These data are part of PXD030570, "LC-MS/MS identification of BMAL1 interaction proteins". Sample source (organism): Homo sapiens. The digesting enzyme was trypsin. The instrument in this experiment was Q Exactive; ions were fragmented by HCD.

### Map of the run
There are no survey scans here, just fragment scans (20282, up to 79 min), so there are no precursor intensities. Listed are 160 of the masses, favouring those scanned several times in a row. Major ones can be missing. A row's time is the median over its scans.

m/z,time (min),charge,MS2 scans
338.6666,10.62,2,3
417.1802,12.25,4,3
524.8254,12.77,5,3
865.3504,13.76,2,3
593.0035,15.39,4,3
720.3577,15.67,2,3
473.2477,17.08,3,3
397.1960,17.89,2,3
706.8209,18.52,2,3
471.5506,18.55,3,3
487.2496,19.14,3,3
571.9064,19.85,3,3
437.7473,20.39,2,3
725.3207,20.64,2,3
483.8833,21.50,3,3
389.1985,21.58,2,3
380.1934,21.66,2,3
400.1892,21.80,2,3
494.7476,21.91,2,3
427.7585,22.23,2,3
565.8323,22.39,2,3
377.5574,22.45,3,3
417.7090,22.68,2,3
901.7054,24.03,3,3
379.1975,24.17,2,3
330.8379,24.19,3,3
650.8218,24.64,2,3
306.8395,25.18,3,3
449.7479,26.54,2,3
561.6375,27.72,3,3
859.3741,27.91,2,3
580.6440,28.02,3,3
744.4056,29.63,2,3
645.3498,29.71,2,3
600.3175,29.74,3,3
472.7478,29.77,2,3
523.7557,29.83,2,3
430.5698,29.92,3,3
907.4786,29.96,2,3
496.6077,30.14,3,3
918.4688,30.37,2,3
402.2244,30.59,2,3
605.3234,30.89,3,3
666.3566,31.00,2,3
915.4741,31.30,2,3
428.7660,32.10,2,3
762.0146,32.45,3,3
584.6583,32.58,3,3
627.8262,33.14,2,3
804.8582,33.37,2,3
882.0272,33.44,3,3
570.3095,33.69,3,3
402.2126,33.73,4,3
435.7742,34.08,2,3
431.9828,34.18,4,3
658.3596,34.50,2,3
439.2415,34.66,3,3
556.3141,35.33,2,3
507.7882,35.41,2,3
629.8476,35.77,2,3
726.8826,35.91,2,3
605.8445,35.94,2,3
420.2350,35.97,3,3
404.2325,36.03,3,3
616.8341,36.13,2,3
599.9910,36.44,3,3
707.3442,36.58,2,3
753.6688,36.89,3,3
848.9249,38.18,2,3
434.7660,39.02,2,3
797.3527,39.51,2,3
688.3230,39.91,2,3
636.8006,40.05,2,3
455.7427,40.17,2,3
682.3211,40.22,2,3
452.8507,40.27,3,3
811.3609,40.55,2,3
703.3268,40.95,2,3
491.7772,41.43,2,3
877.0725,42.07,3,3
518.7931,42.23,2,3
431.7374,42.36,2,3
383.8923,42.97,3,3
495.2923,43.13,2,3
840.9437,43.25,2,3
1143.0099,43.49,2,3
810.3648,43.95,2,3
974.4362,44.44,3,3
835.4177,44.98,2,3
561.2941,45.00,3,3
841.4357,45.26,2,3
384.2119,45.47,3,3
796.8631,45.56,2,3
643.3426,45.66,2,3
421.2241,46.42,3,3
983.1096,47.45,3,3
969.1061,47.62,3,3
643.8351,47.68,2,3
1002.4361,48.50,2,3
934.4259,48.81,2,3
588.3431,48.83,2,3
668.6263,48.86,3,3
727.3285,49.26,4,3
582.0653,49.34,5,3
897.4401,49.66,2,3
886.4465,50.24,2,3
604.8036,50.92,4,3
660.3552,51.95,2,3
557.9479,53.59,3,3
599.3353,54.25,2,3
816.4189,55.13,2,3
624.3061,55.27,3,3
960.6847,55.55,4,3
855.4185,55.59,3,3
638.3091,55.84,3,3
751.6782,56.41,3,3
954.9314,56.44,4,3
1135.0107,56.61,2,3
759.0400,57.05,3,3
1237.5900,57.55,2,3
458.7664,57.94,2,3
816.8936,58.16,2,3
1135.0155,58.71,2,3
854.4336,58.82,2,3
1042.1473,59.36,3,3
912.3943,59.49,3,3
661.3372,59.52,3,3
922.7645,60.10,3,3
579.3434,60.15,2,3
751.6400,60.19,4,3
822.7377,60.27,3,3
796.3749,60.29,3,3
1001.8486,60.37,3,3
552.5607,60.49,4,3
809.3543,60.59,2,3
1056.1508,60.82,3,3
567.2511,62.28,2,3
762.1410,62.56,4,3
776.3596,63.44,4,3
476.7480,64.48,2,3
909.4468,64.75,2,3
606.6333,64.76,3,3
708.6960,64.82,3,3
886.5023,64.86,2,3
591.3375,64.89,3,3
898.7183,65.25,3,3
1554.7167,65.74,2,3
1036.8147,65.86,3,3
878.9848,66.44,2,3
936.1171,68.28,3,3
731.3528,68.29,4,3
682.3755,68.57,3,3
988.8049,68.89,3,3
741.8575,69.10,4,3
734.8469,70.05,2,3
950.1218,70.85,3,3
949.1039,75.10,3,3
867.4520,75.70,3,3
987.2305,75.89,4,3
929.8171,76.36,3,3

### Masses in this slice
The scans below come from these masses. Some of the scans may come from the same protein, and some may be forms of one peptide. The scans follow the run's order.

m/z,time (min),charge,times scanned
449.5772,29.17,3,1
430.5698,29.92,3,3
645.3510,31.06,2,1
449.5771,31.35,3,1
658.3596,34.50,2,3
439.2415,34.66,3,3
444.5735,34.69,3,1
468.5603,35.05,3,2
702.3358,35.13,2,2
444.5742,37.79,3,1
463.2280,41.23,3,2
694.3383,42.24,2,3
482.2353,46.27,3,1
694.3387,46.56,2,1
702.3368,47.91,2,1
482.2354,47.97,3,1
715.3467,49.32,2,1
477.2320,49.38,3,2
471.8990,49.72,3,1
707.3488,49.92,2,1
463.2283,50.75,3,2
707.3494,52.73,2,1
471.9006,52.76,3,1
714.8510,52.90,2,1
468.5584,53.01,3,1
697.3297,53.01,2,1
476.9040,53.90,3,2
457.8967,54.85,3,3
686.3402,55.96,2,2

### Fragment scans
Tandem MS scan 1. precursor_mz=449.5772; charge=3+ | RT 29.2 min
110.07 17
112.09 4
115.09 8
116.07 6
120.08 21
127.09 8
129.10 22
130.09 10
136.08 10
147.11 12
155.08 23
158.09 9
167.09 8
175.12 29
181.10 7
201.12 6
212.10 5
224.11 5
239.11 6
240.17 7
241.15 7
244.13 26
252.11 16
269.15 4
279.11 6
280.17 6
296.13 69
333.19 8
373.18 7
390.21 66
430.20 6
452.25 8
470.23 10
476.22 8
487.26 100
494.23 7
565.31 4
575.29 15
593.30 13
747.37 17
Suggested sequence: TH[Carbamidomethyl]PTVPGIPGGTR (45%); else [Carbamidomethyl]-THPTVPGIPGGTR (25%); else none of these (30%)
These differ only in where the modification sits.
Protein: Basic helix-loop-helix ARNT-like protein 1 (BMAL1, O00327), if the peptide is right
Fragment ions, taking the likeliest candidate: {"110.07": "imm(H)", "112.09": "imm(R-NH3)", "127.09": "internal PG-CO", "155.08": "internal PG", "158.09": "y1-NH3+", "175.12": "y1+", "201.12": "internal TV", "212.10": "internal PGG", "244.13": "y5++", "296.13": "b2+", "333.19": "y3+", "373.18": "y4-NH3+", "390.21": "y4+", "452.25": "internal PTVPG", "470.23": "y5-NH3+", "476.22": "b4-H2O+", "487.26": "y5+", "494.23": "b4+", "565.31": "a5+", "575.29": "b5-H2O+", "593.30": "b5+", "747.37": "b7+"}

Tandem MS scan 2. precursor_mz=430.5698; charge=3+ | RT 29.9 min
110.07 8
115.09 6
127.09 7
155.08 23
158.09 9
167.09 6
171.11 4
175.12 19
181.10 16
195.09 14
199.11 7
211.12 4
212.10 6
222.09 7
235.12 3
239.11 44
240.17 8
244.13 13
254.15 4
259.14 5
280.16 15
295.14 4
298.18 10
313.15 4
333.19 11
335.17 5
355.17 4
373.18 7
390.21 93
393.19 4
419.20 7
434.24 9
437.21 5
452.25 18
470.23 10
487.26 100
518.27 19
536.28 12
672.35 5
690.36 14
Suggested sequence: THPTVPGIPGGTR (99%)
Protein: Basic helix-loop-helix ARNT-like protein 1 (BMAL1, O00327)
Fragment ions: {"110.07": "imm(H)", "127.09": "internal PG-CO", "155.08": "internal PG", "158.09": "y1-NH3+", "171.11": "internal GI", "175.12": "y1+", "181.10": "internal PT-H2O", "199.11": "internal PT", "211.12": "a2+", "212.10": "internal PGG", "235.12": "internal HP", "239.11": "b2+", "244.13": "y5++", "254.15": "internal VPG", "259.14": "y2-NH3+", "280.16": "internal PTV-H2O", "298.18": "internal PTV", "313.15": "internal PGGT", "333.19": "y3+", "373.18": "y4-NH3+", "390.21": "y4+", "419.20": "b4-H2O+", "437.21": "b4+", "452.25": "internal PTVPG", "470.23": "y5-NH3+", "487.26": "y5+", "518.27": "b5-H2O+", "536.28": "b5+", "672.35": "b7-H2O+", "690.36": "b7+"}

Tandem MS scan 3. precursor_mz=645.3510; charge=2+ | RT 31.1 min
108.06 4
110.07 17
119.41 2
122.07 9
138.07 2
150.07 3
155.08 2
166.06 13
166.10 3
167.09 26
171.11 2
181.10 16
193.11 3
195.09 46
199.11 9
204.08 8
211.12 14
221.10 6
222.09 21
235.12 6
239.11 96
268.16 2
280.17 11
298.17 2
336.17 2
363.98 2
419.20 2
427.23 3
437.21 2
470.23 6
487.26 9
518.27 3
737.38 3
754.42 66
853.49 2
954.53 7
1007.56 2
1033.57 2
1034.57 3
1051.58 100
Same neutral mass as scan 2, at another charge. Recurring here: scan 2's b2+, b4+ and y5+.
Suggested sequence: THPTVPGIPGGTR (90%)
Protein: Basic helix-loop-helix ARNT-like protein 1 (BMAL1, O00327)
Fragment ions: {"110.07": "imm(H)", "155.08": "internal PG", "171.11": "internal GI", "181.10": "internal PT-H2O", "199.11": "internal PT", "211.12": "a2+", "221.10": "b2-H2O+", "235.12": "internal HP", "239.11": "b2+", "268.16": "internal PGI", "280.17": "internal PTV-H2O", "298.17": "internal PTV", "336.17": "b3+", "419.20": "b4-H2O+", "437.21": "b4+", "470.23": "y5-NH3+", "487.26": "y5+", "518.27": "b5-H2O+", "737.38": "y8-NH3+", "754.42": "y8+", "853.49": "y9+", "954.53": "y10+", "1033.57": "y11-H2O+", "1034.57": "y11-NH3+", "1051.58": "y11+"}

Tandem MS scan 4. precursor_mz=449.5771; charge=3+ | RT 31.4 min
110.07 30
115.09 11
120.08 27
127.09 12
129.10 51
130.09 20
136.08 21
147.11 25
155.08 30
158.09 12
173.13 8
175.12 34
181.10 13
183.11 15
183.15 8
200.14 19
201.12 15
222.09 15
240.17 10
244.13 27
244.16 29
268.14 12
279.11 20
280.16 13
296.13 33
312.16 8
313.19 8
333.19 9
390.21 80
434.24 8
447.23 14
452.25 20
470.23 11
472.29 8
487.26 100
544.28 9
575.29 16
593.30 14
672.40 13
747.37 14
Relative to scan 2, the neutral mass is about 57.02 Da heavier. Recurring here: scan 2's y1+, y3+, y4+, y5+ and y5++. Moved by the same mass: that scan's b2+ to 296.13, b5+ to 593.30, b7+ to 747.37.
Suggested sequence: TH[Carbamidomethyl]PTVPGIPGGTR (50%); else [Carbamidomethyl]-THPTVPGIPGGTR (20%); else none of these (30%)
These differ only in where the modification sits.
Protein: Basic helix-loop-helix ARNT-like protein 1 (BMAL1, O00327), if the peptide is right
Fragment ions, taking the likeliest candidate: {"110.07": "imm(H)", "127.09": "internal PG-CO", "155.08": "internal PG", "158.09": "y1-NH3+", "173.13": "internal TV-CO", "175.12": "y1+", "183.11": "internal TV-H2O", "201.12": "internal TV", "244.13": "y5++", "268.14": "a2+", "296.13": "b2+", "333.19": "y3+", "390.21": "y4+", "452.25": "internal PTVPG", "470.23": "y5-NH3+", "487.26": "y5+", "575.29": "b5-H2O+", "593.30": "b5+", "747.37": "b7+"}

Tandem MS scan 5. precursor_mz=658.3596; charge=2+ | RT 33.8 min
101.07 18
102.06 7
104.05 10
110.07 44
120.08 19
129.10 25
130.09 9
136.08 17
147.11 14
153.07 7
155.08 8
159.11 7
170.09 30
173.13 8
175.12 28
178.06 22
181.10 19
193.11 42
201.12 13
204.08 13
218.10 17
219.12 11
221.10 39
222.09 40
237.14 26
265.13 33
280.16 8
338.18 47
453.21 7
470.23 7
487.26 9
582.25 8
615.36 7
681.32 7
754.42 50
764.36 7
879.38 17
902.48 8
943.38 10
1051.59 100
Suggested sequence: [Delta:H(2)C(2)]-THPTVPGIPGGTR (35%); else none of these (65%)
Protein: Basic helix-loop-helix ARNT-like protein 1 (BMAL1, O00327), if the peptide is right
Fragment ions: {"110.07": "imm(H)", "175.12": "y1+", "237.14": "a2+", "265.13": "b2+", "470.23": "y5-NH3+", "487.26": "y5+", "754.42": "y8+", "1051.59": "y11+"}

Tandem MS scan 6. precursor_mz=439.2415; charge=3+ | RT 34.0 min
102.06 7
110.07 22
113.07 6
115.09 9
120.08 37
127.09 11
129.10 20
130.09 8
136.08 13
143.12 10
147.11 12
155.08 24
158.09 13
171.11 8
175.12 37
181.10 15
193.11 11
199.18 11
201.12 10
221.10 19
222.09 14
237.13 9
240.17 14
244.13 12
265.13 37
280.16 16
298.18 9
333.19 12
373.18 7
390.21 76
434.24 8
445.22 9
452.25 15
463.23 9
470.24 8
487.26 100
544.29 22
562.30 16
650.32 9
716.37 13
Compared with scan 2, this peptide measures about 26.02 Da heavier. Recurring here: scan 2's y1+, y3+, y4+, y5+ and y5++. Shifted by that mass: that scan's b2+ to 265.13, b4+ to 463.23, b5+ to 562.30, b7+ to 716.37.
Suggested sequence: [Delta:H(2)C(2)]-THPTVPGIPGGTR (80%); else none of these (20%)
Protein: Basic helix-loop-helix ARNT-like protein 1 (BMAL1, O00327), if the peptide is right
Fragment ions: {"110.07": "imm(H)", "127.09": "internal PG-CO", "143.12": "internal GI-CO", "155.08": "internal PG", "158.09": "y1-NH3+", "171.11": "internal GI", "175.12": "y1+", "201.12": "internal TV", "237.13": "a2+", "244.13": "y5++", "265.13": "b2+", "280.16": "internal PTV-H2O", "298.18": "internal PTV", "333.19": "y3+", "373.18": "y4-NH3+", "390.21": "y4+", "445.22": "b4-H2O+", "452.25": "internal PTVPG", "463.23": "b4+", "470.24": "y5-NH3+", "487.26": "y5+", "544.29": "b5-H2O+", "562.30": "b5+", "716.37": "b7+"}

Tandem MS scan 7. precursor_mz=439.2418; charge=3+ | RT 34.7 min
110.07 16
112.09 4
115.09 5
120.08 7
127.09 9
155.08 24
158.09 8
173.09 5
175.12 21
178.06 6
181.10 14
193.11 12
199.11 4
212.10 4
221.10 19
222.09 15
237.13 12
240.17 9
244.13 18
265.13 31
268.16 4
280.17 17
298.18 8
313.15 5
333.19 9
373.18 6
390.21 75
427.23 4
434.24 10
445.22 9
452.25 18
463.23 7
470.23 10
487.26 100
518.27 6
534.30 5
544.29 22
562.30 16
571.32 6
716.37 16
Compared with scan 2, the neutral mass is about 26.02 Da heavier. The peaks in common include that scan's y1+, y3+, y4+, y5+ and y5++. Shifted by that mass: that scan's b2+ to 265.13, b4+ to 463.23, b5+ to 562.30, b7+ to 716.37.
Suggested sequence: [Delta:H(2)C(2)]-THPTVPGIPGGTR (80%); else none of these (20%)
Protein: Basic helix-loop-helix ARNT-like protein 1 (BMAL1, O00327), if the peptide is right
Fragment ions: {"110.07": "imm(H)", "112.09": "imm(R-NH3)", "127.09": "internal PG-CO", "155.08": "internal PG", "158.09": "y1-NH3+", "175.12": "y1+", "181.10": "internal PT-H2O", "199.11": "internal PT", "212.10": "internal PGG", "237.13": "a2+", "244.13": "y5++", "265.13": "b2+", "268.16": "internal PGI", "280.17": "internal PTV-H2O", "298.18": "internal PTV", "313.15": "internal PGGT", "333.19": "y3+", "373.18": "y4-NH3+", "390.21": "y4+", "445.22": "b4-H2O+", "452.25": "internal PTVPG", "463.23": "b4+", "470.23": "y5-NH3+", "487.26": "y5+", "534.30": "a5+", "544.29": "b5-H2O+", "562.30": "b5+", "716.37": "b7+"}

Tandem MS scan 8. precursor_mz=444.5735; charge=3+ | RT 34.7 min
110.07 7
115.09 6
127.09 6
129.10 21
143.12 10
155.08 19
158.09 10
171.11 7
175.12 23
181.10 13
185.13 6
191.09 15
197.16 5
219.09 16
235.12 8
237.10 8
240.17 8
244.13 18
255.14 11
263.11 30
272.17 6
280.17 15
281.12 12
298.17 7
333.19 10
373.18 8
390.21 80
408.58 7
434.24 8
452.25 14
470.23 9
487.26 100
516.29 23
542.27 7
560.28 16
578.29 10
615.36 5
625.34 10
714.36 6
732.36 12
Against scan 2, this peptide measures about 42.01 Da heavier. Recurring here: that scan's y1+, y3+, y4+, y5+ and y5++. Shifted by that mass: scan 2's b2+ to 281.12, b5+ to 578.29, b7+ to 732.36.
Suggested sequence: [Acetyl]-THPTVPGIPGGTR (85%); else none of these (15%)
Protein: Basic helix-loop-helix ARNT-like protein 1 (BMAL1, O00327)
Fragment ions: {"110.07": "imm(H)", "127.09": "internal PG-CO", "143.12": "internal GI-CO", "155.08": "internal PG", "158.09": "y1-NH3+", "171.11": "internal GI", "175.12": "y1+", "235.12": "internal HP", "244.13": "y5++", "263.11": "b2-H2O+", "280.17": "internal PTV-H2O", "281.12": "b2+", "298.17": "internal PTV", "333.19": "y3+", "373.18": "y4-NH3+", "390.21": "y4+", "452.25": "internal PTVPG", "470.23": "y5-NH3+", "487.26": "y5+", "560.28": "b5-H2O+", "578.29": "b5+", "714.36": "b7-H2O+", "732.36": "b7+"}

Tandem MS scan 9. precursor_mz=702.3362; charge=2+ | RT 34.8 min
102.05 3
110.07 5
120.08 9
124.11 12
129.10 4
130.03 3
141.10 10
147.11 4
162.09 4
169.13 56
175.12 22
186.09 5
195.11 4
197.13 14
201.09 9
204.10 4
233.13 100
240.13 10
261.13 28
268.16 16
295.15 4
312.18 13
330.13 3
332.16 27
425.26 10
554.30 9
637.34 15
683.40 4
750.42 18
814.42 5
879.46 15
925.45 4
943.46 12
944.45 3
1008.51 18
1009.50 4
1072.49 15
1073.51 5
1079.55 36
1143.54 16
Suggested sequence: M[Oxidation]IAEEIM[Oxidation]EIHR (99%)
Protein: Basic helix-loop-helix ARNT-like protein 1 (BMAL1, O00327)
Fragment ions: {"102.05": "imm(E)", "110.07": "imm(H)", "175.12": "y1+", "197.13": "b2-CH4SO+", "201.09": "internal AE", "233.13": "a2+", "261.13": "b2+", "268.16": "b3-CH4SO+", "295.15": "y2-NH3+", "312.18": "y2+", "330.13": "internal AEE", "332.16": "b3+", "425.26": "y3+", "554.30": "y4+", "637.34": "y5-CH4SO+", "750.42": "y6-CH4SO+", "814.42": "y6+", "879.46": "y7-CH4SO+", "925.45": "y7-H2O+", "943.46": "y7+", "1008.51": "y8-CH4SO+", "1072.49": "y8+", "1079.55": "y9-CH4SO+", "1143.54": "y9+"}

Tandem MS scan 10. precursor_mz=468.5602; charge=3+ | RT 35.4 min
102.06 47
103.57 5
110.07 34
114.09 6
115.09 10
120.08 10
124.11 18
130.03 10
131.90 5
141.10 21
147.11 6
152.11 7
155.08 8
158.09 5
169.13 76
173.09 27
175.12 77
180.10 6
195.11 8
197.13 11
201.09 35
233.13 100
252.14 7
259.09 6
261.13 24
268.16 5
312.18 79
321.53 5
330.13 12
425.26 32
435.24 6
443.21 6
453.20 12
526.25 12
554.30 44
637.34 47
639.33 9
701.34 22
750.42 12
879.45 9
Same neutral mass as scan 9, at another charge. Recurring here: that scan's b2+, y1+, y2+, y3+ and y4+.
Suggested sequence: M[Oxidation]IAEEIM[Oxidation]EIHR (99%)
Protein: Basic helix-loop-helix ARNT-like protein 1 (BMAL1, O00327)
Fragment ions: {"102.06": "imm(E)", "110.07": "imm(H)", "158.09": "y1-NH3+", "173.09": "internal AE-CO", "175.12": "y1+", "197.13": "b2-CH4SO+", "201.09": "internal AE", "233.13": "a2+", "259.09": "internal EE", "261.13": "b2+", "268.16": "b3-CH4SO+", "312.18": "y2+", "330.13": "internal AEE", "425.26": "y3+", "443.21": "internal IAEE", "526.25": "b5-CH4SO+", "554.30": "y4+", "637.34": "y5-CH4SO+", "639.33": "b6-CH4SO+", "701.34": "y5+", "750.42": "y6-CH4SO+"}

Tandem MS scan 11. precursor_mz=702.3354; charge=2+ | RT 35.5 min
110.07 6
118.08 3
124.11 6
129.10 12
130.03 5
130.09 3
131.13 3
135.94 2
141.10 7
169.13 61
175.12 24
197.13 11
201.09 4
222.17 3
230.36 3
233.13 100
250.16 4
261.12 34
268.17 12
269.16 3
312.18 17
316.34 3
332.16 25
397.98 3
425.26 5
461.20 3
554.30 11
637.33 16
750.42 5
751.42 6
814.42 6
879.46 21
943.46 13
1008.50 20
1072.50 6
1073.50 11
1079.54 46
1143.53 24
Same precursor as scan 9. Shared peaks include that scan's y1+, y2+, y3+, y4+, y6+, y7+, y8+ and y9+.
Suggested sequence: M[Oxidation]IAEEIM[Oxidation]EIHR (99%)
Protein: Basic helix-loop-helix ARNT-like protein 1 (BMAL1, O00327)
Fragment ions: {"110.07": "imm(H)", "175.12": "y1+", "197.13": "b2-CH4SO+", "201.09": "internal AE", "233.13": "a2+", "261.12": "b2+", "268.17": "b3-CH4SO+", "312.18": "y2+", "332.16": "b3+", "425.26": "y3+", "461.20": "b4+", "554.30": "y4+", "637.33": "y5-CH4SO+", "750.42": "y6-CH4SO+", "814.42": "y6+", "879.46": "y7-CH4SO+", "943.46": "y7+", "1008.50": "y8-CH4SO+", "1072.50": "y8+", "1079.54": "y9-CH4SO+", "1143.53": "y9+"}

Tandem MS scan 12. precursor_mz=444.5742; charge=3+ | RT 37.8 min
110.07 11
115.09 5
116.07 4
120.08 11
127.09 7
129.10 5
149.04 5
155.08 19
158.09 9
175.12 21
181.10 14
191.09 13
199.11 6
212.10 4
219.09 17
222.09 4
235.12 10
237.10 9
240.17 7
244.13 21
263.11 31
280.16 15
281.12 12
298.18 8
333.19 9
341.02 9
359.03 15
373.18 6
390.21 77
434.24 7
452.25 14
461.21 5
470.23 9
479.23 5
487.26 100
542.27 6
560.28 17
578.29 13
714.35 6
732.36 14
Same precursor as scan 8, but 3 min later. Shared peaks include that scan's b2+, b5+, b7+, y1+, y3+, y4+, y5+ and y5++.
Suggested sequence: [Acetyl]-THPTVPGIPGGTR (85%); else none of these (15%)
Protein: Basic helix-loop-helix ARNT-like protein 1 (BMAL1, O00327)
Fragment ions: {"110.07": "imm(H)", "116.07": "a1+", "127.09": "internal PG-CO", "155.08": "internal PG", "158.09": "y1-NH3+", "175.12": "y1+", "181.10": "internal PT-H2O", "199.11": "internal PT", "212.10": "internal PGG", "235.12": "internal HP", "244.13": "y5++", "263.11": "b2-H2O+", "280.16": "internal PTV-H2O", "281.12": "b2+", "298.18": "internal PTV", "333.19": "y3+", "373.18": "y4-NH3+", "390.21": "y4+", "452.25": "internal PTVPG", "461.21": "b4-H2O+", "470.23": "y5-NH3+", "479.23": "b4+", "487.26": "y5+", "560.28": "b5-H2O+", "578.29": "b5+", "714.35": "b7-H2O+", "732.36": "b7+"}

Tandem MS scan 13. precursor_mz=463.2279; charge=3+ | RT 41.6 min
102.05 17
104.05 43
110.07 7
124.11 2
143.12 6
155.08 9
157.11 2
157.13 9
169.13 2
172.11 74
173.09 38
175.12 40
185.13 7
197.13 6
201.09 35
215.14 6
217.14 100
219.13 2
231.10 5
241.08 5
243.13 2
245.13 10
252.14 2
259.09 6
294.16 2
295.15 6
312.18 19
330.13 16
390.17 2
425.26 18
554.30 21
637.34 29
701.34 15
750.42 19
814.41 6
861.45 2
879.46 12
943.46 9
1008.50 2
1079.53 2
Against scan 11, this peptide measures about 15.99 Da lighter. Shared peaks include scan 11's y1+, y2+, y3+, y4+ and y7+. Moved by the same mass: that scan's b2+ to 245.13.
Suggested sequence: MIAEEIM[Oxidation]EIHR (99%)
Protein: Basic helix-loop-helix ARNT-like protein 1 (BMAL1, O00327)
Fragment ions: {"102.05": "imm(E)", "104.05": "imm(M)", "110.07": "imm(H)", "157.11": "y1-H2O+", "157.13": "internal IA-CO", "173.09": "internal AE-CO", "175.12": "y1+", "185.13": "internal IA", "201.09": "internal AE", "215.14": "internal EI-CO", "217.14": "a2+", "231.10": "internal EE-CO", "241.08": "internal EE-H2O", "243.13": "internal EI", "245.13": "b2+", "259.09": "internal EE", "294.16": "y2-H2O+", "295.15": "y2-NH3+", "312.18": "y2+", "330.13": "internal AEE", "390.17": "internal EIM[Oxidation]", "425.26": "y3+", "554.30": "y4+", "637.34": "y5-CH4SO+", "701.34": "y5+", "750.42": "y6-CH4SO+", "943.46": "y7+"}

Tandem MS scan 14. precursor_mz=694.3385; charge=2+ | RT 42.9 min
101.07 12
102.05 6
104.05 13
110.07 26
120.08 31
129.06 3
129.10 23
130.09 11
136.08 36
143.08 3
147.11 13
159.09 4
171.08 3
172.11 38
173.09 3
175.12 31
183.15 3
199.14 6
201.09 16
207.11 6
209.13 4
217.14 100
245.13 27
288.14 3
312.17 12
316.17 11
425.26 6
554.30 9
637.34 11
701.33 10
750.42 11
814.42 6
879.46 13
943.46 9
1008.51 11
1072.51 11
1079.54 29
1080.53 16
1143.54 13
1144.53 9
The same neutral mass as scan 13, at another charge. Recurring here: that scan's b2+, y1+, y2+, y3+, y4+, y5+ and y7+.
Suggested sequence: MIAEEIM[Oxidation]EIHR (99%)
Protein: Basic helix-loop-helix ARNT-like protein 1 (BMAL1, O00327)
Fragment ions: {"102.05": "imm(E)", "104.05": "imm(M)", "110.07": "imm(H)", "173.09": "internal AE-CO", "175.12": "y1+", "201.09": "internal AE", "217.14": "a2+", "245.13": "b2+", "312.17": "y2+", "316.17": "b3+", "425.26": "y3+", "554.30": "y4+", "637.34": "y5-CH4SO+", "701.33": "y5+", "750.42": "y6-CH4SO+", "814.42": "y6+", "879.46": "y7-CH4SO+", "943.46": "y7+", "1008.51": "y8-CH4SO+", "1072.51": "y8+", "1079.54": "y9-CH4SO+", "1143.54": "y9+"}

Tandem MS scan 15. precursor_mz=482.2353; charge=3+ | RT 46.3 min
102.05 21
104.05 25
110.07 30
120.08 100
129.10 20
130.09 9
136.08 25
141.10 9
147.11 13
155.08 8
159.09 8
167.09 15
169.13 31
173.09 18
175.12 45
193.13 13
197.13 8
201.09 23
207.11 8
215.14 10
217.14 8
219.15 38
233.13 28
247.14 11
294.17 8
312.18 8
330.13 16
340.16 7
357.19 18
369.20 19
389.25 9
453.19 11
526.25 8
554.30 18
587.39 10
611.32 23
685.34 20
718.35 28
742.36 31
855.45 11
Suggested sequence: M[Oxidation]IAEEIMEIH[Carbamidomethyl]R (35%); else M[Oxidation]IAEEIME[Carbamidomethyl]IHR (25%); else [Carbamidomethyl]-M[Oxidation]IAEEIMEIHR (5%); else none of these (35%)
These differ only in where the modification sits.
Protein: Basic helix-loop-helix ARNT-like protein 1 (BMAL1, O00327), if the peptide is right
Fragment ions, taking the likeliest candidate: {"102.05": "imm(E)", "104.05": "imm(M)", "110.07": "imm(H)", "175.12": "y1+", "197.13": "b2-CH4SO+", "233.13": "a2+", "330.13": "internal AEE", "369.20": "y2+", "526.25": "b5-CH4SO+", "611.32": "y4+", "742.36": "y5+", "855.45": "y6+"}

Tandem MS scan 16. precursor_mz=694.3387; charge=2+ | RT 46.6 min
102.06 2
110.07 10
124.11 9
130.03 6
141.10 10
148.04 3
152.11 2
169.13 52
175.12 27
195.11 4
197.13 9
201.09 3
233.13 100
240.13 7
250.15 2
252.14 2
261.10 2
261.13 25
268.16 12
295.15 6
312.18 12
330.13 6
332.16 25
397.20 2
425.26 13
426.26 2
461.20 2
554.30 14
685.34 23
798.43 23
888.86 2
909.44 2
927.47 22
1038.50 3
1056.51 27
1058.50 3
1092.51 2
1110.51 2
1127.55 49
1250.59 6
The same precursor as scan 14, but 4 min later. A modification may sit on another residue here, which would move the fragments between the two sites. Shared peaks include that scan's y1+, y2+, y3+ and y4+.
Suggested sequence: M[Oxidation]IAEEIMEIHR (99%)
Protein: Basic helix-loop-helix ARNT-like protein 1 (BMAL1, O00327)
Fragment ions: {"102.06": "imm(E)", "110.07": "imm(H)", "175.12": "y1+", "197.13": "b2-CH4SO+", "201.09": "internal AE", "233.13": "a2+", "261.13": "b2+", "268.16": "b3-CH4SO+", "295.15": "y2-NH3+", "312.18": "y2+", "330.13": "internal AEE", "332.16": "b3+", "397.20": "b4-CH4SO+", "425.26": "y3+", "461.20": "b4+", "554.30": "y4+", "685.34": "y5+", "798.43": "y6+", "927.47": "y7+", "1038.50": "y8-H2O+", "1056.51": "y8+", "1110.51": "y9-NH3+", "1127.55": "y9+"}

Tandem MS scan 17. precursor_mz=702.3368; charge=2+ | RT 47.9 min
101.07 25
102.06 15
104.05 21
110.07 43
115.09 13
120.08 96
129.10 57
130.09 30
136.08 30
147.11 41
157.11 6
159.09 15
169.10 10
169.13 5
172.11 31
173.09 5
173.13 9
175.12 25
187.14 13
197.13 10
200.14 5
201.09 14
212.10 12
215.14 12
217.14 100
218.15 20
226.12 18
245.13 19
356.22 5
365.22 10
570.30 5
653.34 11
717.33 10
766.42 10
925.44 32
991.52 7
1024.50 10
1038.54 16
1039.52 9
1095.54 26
Suggested sequence: MIAEEIM[Oxidation]EIH[Oxidation]R (35%); else none of these (65%)
Protein: Basic helix-loop-helix ARNT-like protein 1 (BMAL1, O00327), if the peptide is right
Fragment ions: {"102.06": "imm(E)", "104.05": "imm(M)", "110.07": "imm(H)", "157.11": "y1-H2O+", "175.12": "y1+", "217.14": "a2+", "245.13": "b2+", "570.30": "y4+", "653.34": "y5-CH4SO+", "717.33": "y5+", "766.42": "y6-CH4SO+", "1024.50": "y8-CH4SO+", "1095.54": "y9-CH4SO+"}

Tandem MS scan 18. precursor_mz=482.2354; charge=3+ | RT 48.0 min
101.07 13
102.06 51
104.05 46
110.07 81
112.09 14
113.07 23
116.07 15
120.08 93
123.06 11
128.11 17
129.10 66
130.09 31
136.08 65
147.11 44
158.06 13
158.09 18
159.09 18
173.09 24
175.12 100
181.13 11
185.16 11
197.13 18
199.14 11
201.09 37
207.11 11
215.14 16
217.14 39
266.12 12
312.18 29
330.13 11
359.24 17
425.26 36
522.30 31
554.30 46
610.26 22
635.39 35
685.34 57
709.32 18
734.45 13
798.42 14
Relative to scan 10, the neutral mass is about 41.03 Da heavier. The peaks in common include scan 10's y1+, y2+, y3+ and y4+.
Suggested sequence: [Carbamidomethyl]-M[Oxidation]IAEEIMEIHR (50%); else M[Oxidation]IAE[Carbamidomethyl]EIMEIHR (10%); else M[Oxidation]IAEE[Carbamidomethyl]IMEIHR (10%); else none of these (30%)
These differ only in where the modification sits.
Protein: Basic helix-loop-helix ARNT-like protein 1 (BMAL1, O00327), if the peptide is right
Fragment ions, taking the likeliest candidate: {"102.06": "imm(E)", "104.05": "imm(M)", "110.07": "imm(H)", "112.09": "imm(R-NH3)", "158.09": "y1-NH3+", "175.12": "y1+", "312.18": "y2+", "330.13": "internal AEE", "425.26": "y3+", "554.30": "y4+", "685.34": "y5+", "798.42": "y6+"}

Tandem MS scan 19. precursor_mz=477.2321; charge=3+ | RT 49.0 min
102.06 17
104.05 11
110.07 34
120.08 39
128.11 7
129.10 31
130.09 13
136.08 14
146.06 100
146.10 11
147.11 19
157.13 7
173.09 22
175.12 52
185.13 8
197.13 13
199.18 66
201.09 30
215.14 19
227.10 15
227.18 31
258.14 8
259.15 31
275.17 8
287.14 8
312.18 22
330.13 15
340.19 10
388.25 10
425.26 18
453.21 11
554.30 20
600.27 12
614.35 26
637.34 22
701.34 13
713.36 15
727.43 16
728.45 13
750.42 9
Relative to scan 10, this peptide measures about 26.02 Da heavier. The peaks in common include that scan's y1+, y2+, y3+, y4+ and y5+. Moved by the same mass: that scan's b2+ to 287.14.
Suggested sequence: [Acetyl]-MIAEEIM[Oxidation]EIHR (85%); else none of these (15%)
Protein: Basic helix-loop-helix ARNT-like protein 1 (BMAL1, O00327)
Fragment ions: {"102.06": "imm(E)", "104.05": "imm(M)", "110.07": "imm(H)", "146.06": "a1+", "175.12": "y1+", "259.15": "a2+", "287.14": "b2+", "312.18": "y2+", "330.13": "internal AEE", "425.26": "y3+", "554.30": "y4+", "637.34": "y5-CH4SO+", "701.34": "y5+", "750.42": "y6-CH4SO+"}

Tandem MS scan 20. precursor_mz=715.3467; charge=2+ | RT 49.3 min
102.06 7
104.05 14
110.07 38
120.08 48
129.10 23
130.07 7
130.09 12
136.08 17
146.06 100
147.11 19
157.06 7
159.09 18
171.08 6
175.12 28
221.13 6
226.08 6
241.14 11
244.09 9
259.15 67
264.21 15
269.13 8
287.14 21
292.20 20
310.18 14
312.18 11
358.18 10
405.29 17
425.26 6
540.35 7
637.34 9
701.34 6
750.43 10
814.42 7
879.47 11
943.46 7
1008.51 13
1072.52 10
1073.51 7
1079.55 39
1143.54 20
The same neutral mass as scan 19, in a different charge state and at about the same time. Recurring here: that scan's b2+, y1+, y2+, y3+ and y5+.
Suggested sequence: [Acetyl]-MIAEEIM[Oxidation]EIHR (70%); else none of these (30%)
Protein: Basic helix-loop-helix ARNT-like protein 1 (BMAL1, O00327), if the peptide is right
Fragment ions: {"102.06": "imm(E)", "104.05": "imm(M)", "110.07": "imm(H)", "146.06": "a1+", "175.12": "y1+", "259.15": "a2+", "269.13": "b2-H2O+", "287.14": "b2+", "312.18": "y2+", "358.18": "b3+", "425.26": "y3+", "637.34": "y5-CH4SO+", "701.34": "y5+", "750.43": "y6-CH4SO+", "814.42": "y6+", "943.46": "y7+", "1008.51": "y8-CH4SO+", "1072.52": "y8+", "1079.55": "y9-CH4SO+", "1143.54": "y9+"}

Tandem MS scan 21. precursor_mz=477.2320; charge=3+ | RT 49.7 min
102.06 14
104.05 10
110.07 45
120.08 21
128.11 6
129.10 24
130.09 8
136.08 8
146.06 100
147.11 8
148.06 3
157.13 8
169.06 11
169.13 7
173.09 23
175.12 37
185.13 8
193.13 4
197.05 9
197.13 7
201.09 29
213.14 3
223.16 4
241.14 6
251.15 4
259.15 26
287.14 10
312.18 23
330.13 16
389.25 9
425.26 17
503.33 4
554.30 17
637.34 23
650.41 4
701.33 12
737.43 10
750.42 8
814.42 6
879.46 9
Same precursor as scan 19. Recurring here: that scan's b2+, y1+, y2+, y3+, y4+ and y5+.
Suggested sequence: [Acetyl]-MIAEEIM[Oxidation]EIHR (85%); else none of these (15%)
Protein: Basic helix-loop-helix ARNT-like protein 1 (BMAL1, O00327)
Fragment ions: {"102.06": "imm(E)", "104.05": "imm(M)", "110.07": "imm(H)", "146.06": "a1+", "157.13": "internal IA-CO", "173.09": "internal AE-CO", "175.12": "y1+", "185.13": "internal IA", "201.09": "internal AE", "223.16": "internal IH-CO", "251.15": "internal IH", "259.15": "a2+", "287.14": "b2+", "312.18": "y2+", "330.13": "internal AEE", "425.26": "y3+", "554.30": "y4+", "637.34": "y5-CH4SO+", "701.33": "y5+", "750.42": "y6-CH4SO+", "814.42": "y6+"}

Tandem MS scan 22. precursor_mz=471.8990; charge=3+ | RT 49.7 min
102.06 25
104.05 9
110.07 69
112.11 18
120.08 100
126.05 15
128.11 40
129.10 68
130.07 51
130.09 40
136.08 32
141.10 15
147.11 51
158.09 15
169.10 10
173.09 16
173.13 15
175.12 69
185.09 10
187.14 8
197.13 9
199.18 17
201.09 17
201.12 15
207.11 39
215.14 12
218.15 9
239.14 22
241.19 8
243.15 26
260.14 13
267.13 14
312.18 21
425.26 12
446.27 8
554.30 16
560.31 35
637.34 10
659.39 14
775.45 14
Suggested sequence: [Delta:H(2)C(2)]-MIAEEIM[Oxidation]EIHR (30%); else none of these (70%)
Protein: Basic helix-loop-helix ARNT-like protein 1 (BMAL1, O00327), if the peptide is right
Fragment ions: {"102.06": "imm(E)", "104.05": "imm(M)", "110.07": "imm(H)", "130.07": "a1+", "158.09": "y1-NH3+", "175.12": "y1+", "243.15": "a2+", "312.18": "y2+", "425.26": "y3+", "554.30": "y4+", "637.34": "y5-CH4SO+"}

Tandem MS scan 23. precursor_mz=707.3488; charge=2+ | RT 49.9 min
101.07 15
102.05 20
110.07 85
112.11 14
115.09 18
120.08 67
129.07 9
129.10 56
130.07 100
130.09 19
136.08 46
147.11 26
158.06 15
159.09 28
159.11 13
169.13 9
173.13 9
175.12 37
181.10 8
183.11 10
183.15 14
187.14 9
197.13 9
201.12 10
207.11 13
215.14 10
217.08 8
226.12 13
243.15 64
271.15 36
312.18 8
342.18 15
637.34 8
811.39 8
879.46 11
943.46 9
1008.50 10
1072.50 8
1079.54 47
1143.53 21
Relative to scan 10, the neutral mass is about 10.02 Da heavier. Recurring here: that scan's y1+ and y2+. Shifted by that mass: that scan's b2+ to 271.15.
Suggested sequence: [Delta:H(2)C(2)]-MIAEEIM[Oxidation]EIHR (75%); else none of these (25%)
Protein: Basic helix-loop-helix ARNT-like protein 1 (BMAL1, O00327), if the peptide is right
Fragment ions: {"102.05": "imm(E)", "110.07": "imm(H)", "130.07": "a1+", "158.06": "b1+", "175.12": "y1+", "243.15": "a2+", "271.15": "b2+", "312.18": "y2+", "342.18": "b3+", "879.46": "y7-CH4SO+", "943.46": "y7+", "1008.50": "y8-CH4SO+", "1072.50": "y8+", "1079.54": "y9-CH4SO+", "1143.53": "y9+"}

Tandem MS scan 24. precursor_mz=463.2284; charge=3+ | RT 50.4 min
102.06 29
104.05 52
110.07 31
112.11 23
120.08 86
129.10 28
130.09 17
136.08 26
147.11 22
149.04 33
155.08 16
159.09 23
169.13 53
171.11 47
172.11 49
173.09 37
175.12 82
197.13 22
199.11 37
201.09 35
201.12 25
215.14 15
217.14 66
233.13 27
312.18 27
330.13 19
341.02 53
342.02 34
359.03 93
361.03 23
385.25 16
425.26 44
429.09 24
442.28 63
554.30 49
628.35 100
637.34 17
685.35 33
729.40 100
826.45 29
The same neutral mass as scan 16, at another charge, but 4 min later. Shared peaks include scan 16's y1+, y2+, y3+, y4+ and y5+.
Suggested sequence: M[Oxidation]IAEEIMEIHR (90%); else MIAEEIM[Oxidation]EIHR (10%)
These differ only in where the modification sits.
Protein: Basic helix-loop-helix ARNT-like protein 1 (BMAL1, O00327)
Fragment ions, taking the likeliest candidate: {"102.06": "imm(E)", "104.05": "imm(M)", "110.07": "imm(H)", "175.12": "y1+", "197.13": "b2-CH4SO+", "233.13": "a2+", "312.18": "y2+", "330.13": "internal AEE", "425.26": "y3+", "554.30": "y4+", "685.35": "y5+"}

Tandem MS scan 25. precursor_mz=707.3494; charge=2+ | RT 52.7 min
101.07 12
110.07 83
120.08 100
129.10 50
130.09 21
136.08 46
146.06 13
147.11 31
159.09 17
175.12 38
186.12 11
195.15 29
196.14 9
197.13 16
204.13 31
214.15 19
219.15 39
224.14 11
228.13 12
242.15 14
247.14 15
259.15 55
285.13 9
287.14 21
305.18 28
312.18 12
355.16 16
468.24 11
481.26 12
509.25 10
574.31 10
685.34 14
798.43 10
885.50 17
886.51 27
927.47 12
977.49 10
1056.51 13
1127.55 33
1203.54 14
Compared with scan 24, this peptide measures about 26.02 Da heavier. The peaks in common include scan 24's y1+, y2+ and y5+.
Suggested sequence: [Delta:H(2)C(2)]-M[Oxidation]IAEEIMEIHR (70%); else none of these (30%)
Protein: Basic helix-loop-helix ARNT-like protein 1 (BMAL1, O00327), if the peptide is right
Fragment ions: {"110.07": "imm(H)", "146.06": "a1+", "175.12": "y1+", "259.15": "a2+", "287.14": "b2+", "312.18": "y2+", "685.34": "y5+", "798.43": "y6+", "927.47": "y7+", "1056.51": "y8+", "1127.55": "y9+"}

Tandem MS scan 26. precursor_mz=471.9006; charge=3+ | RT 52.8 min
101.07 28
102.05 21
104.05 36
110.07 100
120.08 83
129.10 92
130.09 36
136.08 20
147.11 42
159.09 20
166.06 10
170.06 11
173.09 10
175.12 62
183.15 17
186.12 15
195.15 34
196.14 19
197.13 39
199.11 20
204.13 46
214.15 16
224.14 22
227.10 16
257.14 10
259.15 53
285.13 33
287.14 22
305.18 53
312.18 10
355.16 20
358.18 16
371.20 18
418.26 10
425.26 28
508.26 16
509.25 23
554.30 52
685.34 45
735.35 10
Relative to scan 10, the neutral mass is about 10.02 Da heavier. The peaks in common include scan 10's y1+, y2+, y3+ and y4+.
Suggested sequence: [Delta:H(2)C(2)]-M[Oxidation]IAEEIMEIHR (80%); else none of these (20%)
Protein: Basic helix-loop-helix ARNT-like protein 1 (BMAL1, O00327), if the peptide is right
Fragment ions: {"102.05": "imm(E)", "104.05": "imm(M)", "110.07": "imm(H)", "175.12": "y1+", "259.15": "a2+", "287.14": "b2+", "312.18": "y2+", "358.18": "b3+", "425.26": "y3+", "554.30": "y4+", "685.34": "y5+"}

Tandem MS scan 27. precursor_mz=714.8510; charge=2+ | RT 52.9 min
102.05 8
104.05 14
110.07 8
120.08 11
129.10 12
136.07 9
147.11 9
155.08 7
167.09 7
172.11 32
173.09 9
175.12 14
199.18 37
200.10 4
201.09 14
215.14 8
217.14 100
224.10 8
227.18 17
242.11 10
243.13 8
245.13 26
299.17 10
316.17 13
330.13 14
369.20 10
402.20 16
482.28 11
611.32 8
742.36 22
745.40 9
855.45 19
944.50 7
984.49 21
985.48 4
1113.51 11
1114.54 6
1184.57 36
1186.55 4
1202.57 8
Compared with scan 14, this peptide measures about 41.03 Da heavier. Recurring here: scan 14's b2+, b3+ and y1+. Shifted by that mass: that scan's y5+ to 742.36, y6+ to 855.45, y7+ to 984.49, y9+ to 1184.57.
Suggested sequence: MIAEEIMEIH[Carbamidomethyl]R (90%)
Protein: Basic helix-loop-helix ARNT-like protein 1 (BMAL1, O00327)
Fragment ions: {"102.05": "imm(E)", "104.05": "imm(M)", "110.07": "imm(H)", "173.09": "internal AE-CO", "175.12": "y1+", "201.09": "internal AE", "215.14": "internal EI-CO", "217.14": "a2+", "243.13": "internal EI", "245.13": "b2+", "316.17": "b3+", "330.13": "internal AEE", "369.20": "y2+", "482.28": "y3+", "611.32": "y4+", "742.36": "y5+", "855.45": "y6+", "984.49": "y7+", "1184.57": "y9+"}

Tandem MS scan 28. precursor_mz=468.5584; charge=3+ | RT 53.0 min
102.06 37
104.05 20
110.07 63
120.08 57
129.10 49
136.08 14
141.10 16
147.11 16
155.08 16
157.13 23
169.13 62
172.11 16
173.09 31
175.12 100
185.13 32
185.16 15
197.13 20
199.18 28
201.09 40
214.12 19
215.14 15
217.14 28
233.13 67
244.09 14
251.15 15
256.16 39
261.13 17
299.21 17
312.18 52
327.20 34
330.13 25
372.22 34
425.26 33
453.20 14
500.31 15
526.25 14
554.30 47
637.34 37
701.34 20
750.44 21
Same neutral mass as scan 11, at another charge, but 18 min later. Shared peaks include that scan's b2+, y1+, y2+, y3+ and y4+.
Suggested sequence: M[Oxidation]IAEEIM[Oxidation]EIHR (99%)
Protein: Basic helix-loop-helix ARNT-like protein 1 (BMAL1, O00327)
Fragment ions: {"102.06": "imm(E)", "104.05": "imm(M)", "110.07": "imm(H)", "175.12": "y1+", "197.13": "b2-CH4SO+", "233.13": "a2+", "261.13": "b2+", "312.18": "y2+", "330.13": "internal AEE", "425.26": "y3+", "526.25": "b5-CH4SO+", "554.30": "y4+", "637.34": "y5-CH4SO+", "701.34": "y5+"}
Looks chimeric with: LAAAILGGVDQIHIKPGAK, 4+, precursor 468.78. Ions: y1+ 147.11, b2+ 185.13, b3+ 256.16, b4+ 327.20, y4+ 372.22, y5+ 500.31

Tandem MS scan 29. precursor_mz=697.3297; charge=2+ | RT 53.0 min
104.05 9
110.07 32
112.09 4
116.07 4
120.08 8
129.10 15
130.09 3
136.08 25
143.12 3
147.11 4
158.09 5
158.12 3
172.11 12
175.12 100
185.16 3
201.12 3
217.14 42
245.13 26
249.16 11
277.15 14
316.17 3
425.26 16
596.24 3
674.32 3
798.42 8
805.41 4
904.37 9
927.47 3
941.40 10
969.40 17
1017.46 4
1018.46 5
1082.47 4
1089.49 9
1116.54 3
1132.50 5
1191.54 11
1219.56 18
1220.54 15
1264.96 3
Relative to scan 27, the neutral mass is about 35.04 Da lighter. Shared peaks include scan 27's b2+, b3+ and y1+.
Suggested sequence: MIAEEIMEIHR, carrying a sodium ion in place of a proton (+21.982 Da) at an undetermined site (90%)
Protein: Basic helix-loop-helix ARNT-like protein 1 (BMAL1, O00327)
Fragment ions: {"104.05": "imm(M)", "110.07": "imm(H)", "112.09": "imm(R-NH3)", "158.09": "y1-NH3+", "175.12": "y1+", "217.14": "a2+", "245.13": "b2+", "316.17": "b3+", "425.26": "y3+", "596.24": "b5+", "798.42": "y6+", "927.47": "y7+", "969.40": "b8+", "1082.47": "b9+", "1132.50": "y9-NH3+", "1191.54": "a10+", "1219.56": "b10+"}

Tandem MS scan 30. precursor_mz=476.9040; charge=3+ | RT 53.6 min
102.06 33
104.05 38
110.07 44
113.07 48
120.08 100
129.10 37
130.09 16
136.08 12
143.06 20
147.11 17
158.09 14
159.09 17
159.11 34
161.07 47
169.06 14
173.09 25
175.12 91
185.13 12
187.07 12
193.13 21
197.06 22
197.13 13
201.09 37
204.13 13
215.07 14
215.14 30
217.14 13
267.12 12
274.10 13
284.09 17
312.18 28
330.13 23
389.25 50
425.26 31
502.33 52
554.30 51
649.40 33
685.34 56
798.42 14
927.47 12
Compared with scan 10, the neutral mass is about 25.03 Da heavier. Recurring here: scan 10's y1+, y2+, y3+ and y4+.
Suggested sequence: [Carbamidomethyl]-MIAEEIMEIHR (50%); else MIAE[Carbamidomethyl]EIMEIHR (15%); else none of these (35%)
These differ only in where the modification sits.
Protein: Basic helix-loop-helix ARNT-like protein 1 (BMAL1, O00327), if the peptide is right
Fragment ions, taking the likeliest candidate: {"102.06": "imm(E)", "104.05": "imm(M)", "110.07": "imm(H)", "158.09": "y1-NH3+", "161.07": "a1+", "175.12": "y1+", "312.18": "y2+", "330.13": "internal AEE", "425.26": "y3+", "554.30": "y4+", "685.34": "y5+", "798.42": "y6+", "927.47": "y7+"}

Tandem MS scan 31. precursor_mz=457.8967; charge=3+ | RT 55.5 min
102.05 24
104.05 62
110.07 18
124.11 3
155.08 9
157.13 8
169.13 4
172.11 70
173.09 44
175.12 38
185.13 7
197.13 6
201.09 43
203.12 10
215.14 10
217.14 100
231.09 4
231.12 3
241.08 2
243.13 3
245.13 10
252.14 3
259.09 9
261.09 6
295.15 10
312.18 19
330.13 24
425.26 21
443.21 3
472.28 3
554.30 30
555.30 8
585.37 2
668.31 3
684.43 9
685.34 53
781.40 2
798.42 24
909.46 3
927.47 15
Relative to scan 27, the neutral mass is about 57.02 Da lighter. The peaks in common include scan 27's b2+ and y1+. Shifted by that mass: scan 27's y2+ to 312.18, y3+ to 425.26, y4+ to 554.30, y5+ to 685.34, y6+ to 798.42.
Suggested sequence: MIAEEIMEIHR (99%)
Protein: Basic helix-loop-helix ARNT-like protein 1 (BMAL1, O00327)
Fragment ions: {"102.05": "imm(E)", "104.05": "imm(M)", "110.07": "imm(H)", "157.13": "internal IA-CO", "173.09": "internal AE-CO", "175.12": "y1+", "185.13": "internal IA", "201.09": "internal AE", "215.14": "internal EI-CO", "217.14": "a2+", "231.09": "internal EE-CO", "241.08": "internal EE-H2O", "243.13": "internal EI", "245.13": "b2+", "259.09": "internal EE", "261.09": "internal ME", "295.15": "y2-NH3+", "312.18": "y2+", "330.13": "internal AEE", "425.26": "y3+", "443.21": "internal IAEE", "554.30": "y4+", "668.31": "y5-NH3+", "685.34": "y5+", "781.40": "y6-NH3+", "798.42": "y6+", "909.46": "y7-H2O+", "927.47": "y7+"}

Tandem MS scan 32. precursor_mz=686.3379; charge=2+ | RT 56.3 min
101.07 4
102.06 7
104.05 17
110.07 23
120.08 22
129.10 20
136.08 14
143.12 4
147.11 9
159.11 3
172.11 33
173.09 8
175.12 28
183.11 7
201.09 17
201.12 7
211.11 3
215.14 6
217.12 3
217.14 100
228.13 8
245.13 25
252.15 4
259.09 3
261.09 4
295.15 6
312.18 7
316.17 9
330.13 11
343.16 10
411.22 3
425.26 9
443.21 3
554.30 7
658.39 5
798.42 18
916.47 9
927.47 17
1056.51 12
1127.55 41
The same neutral mass as scan 31, at another charge. Shared peaks include that scan's b2+, y1+, y2+, y3+, y4+, y6+ and y7+.
Suggested sequence: MIAEEIMEIHR (90%)
Protein: Basic helix-loop-helix ARNT-like protein 1 (BMAL1, O00327)
Fragment ions: {"102.06": "imm(E)", "104.05": "imm(M)", "110.07": "imm(H)", "173.09": "internal AE-CO", "175.12": "y1+", "201.09": "internal AE", "217.14": "a2+", "245.13": "b2+", "259.09": "internal EE", "261.09": "internal ME", "295.15": "y2-NH3+", "312.18": "y2+", "316.17": "b3+", "330.13": "internal AEE", "425.26": "y3+", "443.21": "internal IAEE", "554.30": "y4+", "798.42": "y6+", "927.47": "y7+", "1056.51": "y8+", "1127.55": "y9+"}

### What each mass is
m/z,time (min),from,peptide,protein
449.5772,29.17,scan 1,TH[Carbamidomethyl]PTVPGIPGGTR (only a guess),"BMAL1, if the peptide is right"
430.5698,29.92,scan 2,THPTVPGIPGGTR,BMAL1
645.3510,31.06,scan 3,THPTVPGIPGGTR,BMAL1
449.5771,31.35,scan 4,TH[Carbamidomethyl]PTVPGIPGGTR (uncertain),"BMAL1, if the peptide is right"
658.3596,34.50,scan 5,[Delta:H(2)C(2)]-THPTVPGIPGGTR (only a guess),"BMAL1, if the peptide is right"
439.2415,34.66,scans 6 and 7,[Delta:H(2)C(2)]-THPTVPGIPGGTR (uncertain),"BMAL1, if the peptide is right"
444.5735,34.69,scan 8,[Acetyl]-THPTVPGIPGGTR,BMAL1
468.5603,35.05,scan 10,M[Oxidation]IAEEIM[Oxidation]EIHR,BMAL1
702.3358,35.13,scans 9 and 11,M[Oxidation]IAEEIM[Oxidation]EIHR,BMAL1
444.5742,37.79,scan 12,[Acetyl]-THPTVPGIPGGTR,BMAL1
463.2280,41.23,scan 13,MIAEEIM[Oxidation]EIHR,BMAL1
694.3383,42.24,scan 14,MIAEEIM[Oxidation]EIHR,BMAL1
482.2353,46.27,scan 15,M[Oxidation]IAEEIMEIH[Carbamidomethyl]R (only a guess),"BMAL1, if the peptide is right"
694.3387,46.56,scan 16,M[Oxidation]IAEEIMEIHR,BMAL1
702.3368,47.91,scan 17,MIAEEIM[Oxidation]EIH[Oxidation]R (only a guess),"BMAL1, if the peptide is right"
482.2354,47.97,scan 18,[Carbamidomethyl]-M[Oxidation]IAEEIMEIHR (uncertain),"BMAL1, if the peptide is right"
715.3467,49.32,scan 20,[Acetyl]-MIAEEIM[Oxidation]EIHR (uncertain),"BMAL1, if the peptide is right"
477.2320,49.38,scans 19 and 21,[Acetyl]-MIAEEIM[Oxidation]EIHR,BMAL1
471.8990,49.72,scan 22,[Delta:H(2)C(2)]-MIAEEIM[Oxidation]EIHR (only a guess),"BMAL1, if the peptide is right"
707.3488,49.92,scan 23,[Delta:H(2)C(2)]-MIAEEIM[Oxidation]EIHR (uncertain),"BMAL1, if the peptide is right"
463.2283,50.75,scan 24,M[Oxidation]IAEEIMEIHR (site uncertain),BMAL1
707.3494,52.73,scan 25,[Delta:H(2)C(2)]-M[Oxidation]IAEEIMEIHR (uncertain),"BMAL1, if the peptide is right"
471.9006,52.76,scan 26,[Delta:H(2)C(2)]-M[Oxidation]IAEEIMEIHR (uncertain),"BMAL1, if the peptide is right"
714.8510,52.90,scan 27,MIAEEIMEIH[Carbamidomethyl]R,BMAL1
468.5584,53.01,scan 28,M[Oxidation]IAEEIM[Oxidation]EIHR,BMAL1
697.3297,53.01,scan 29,MIAEEIMEIHR + a sodium ion in place of a proton (+21.982 Da) (site open),BMAL1
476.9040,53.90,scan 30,[Carbamidomethyl]-MIAEEIMEIHR (uncertain),"BMAL1, if the peptide is right"
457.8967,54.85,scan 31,MIAEEIMEIHR,BMAL1
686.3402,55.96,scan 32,MIAEEIMEIHR,BMAL1

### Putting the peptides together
- Scans 2, 3, 8, 9, 10, 11, 12, 13, 14, 16, 19, 21, 24, 27, 28, 29, 31 and 32: 2 peptides of Basic helix-loop-helix ARNT-like protein 1 (BMAL1, O00327). These scans cover residues 477-489 and 498-508 of its 626 residues. Scans 1, 4, 5, 6, 7, 15, 17, 18, 20, 22, 23, 25, 26 and 30 may belong here too.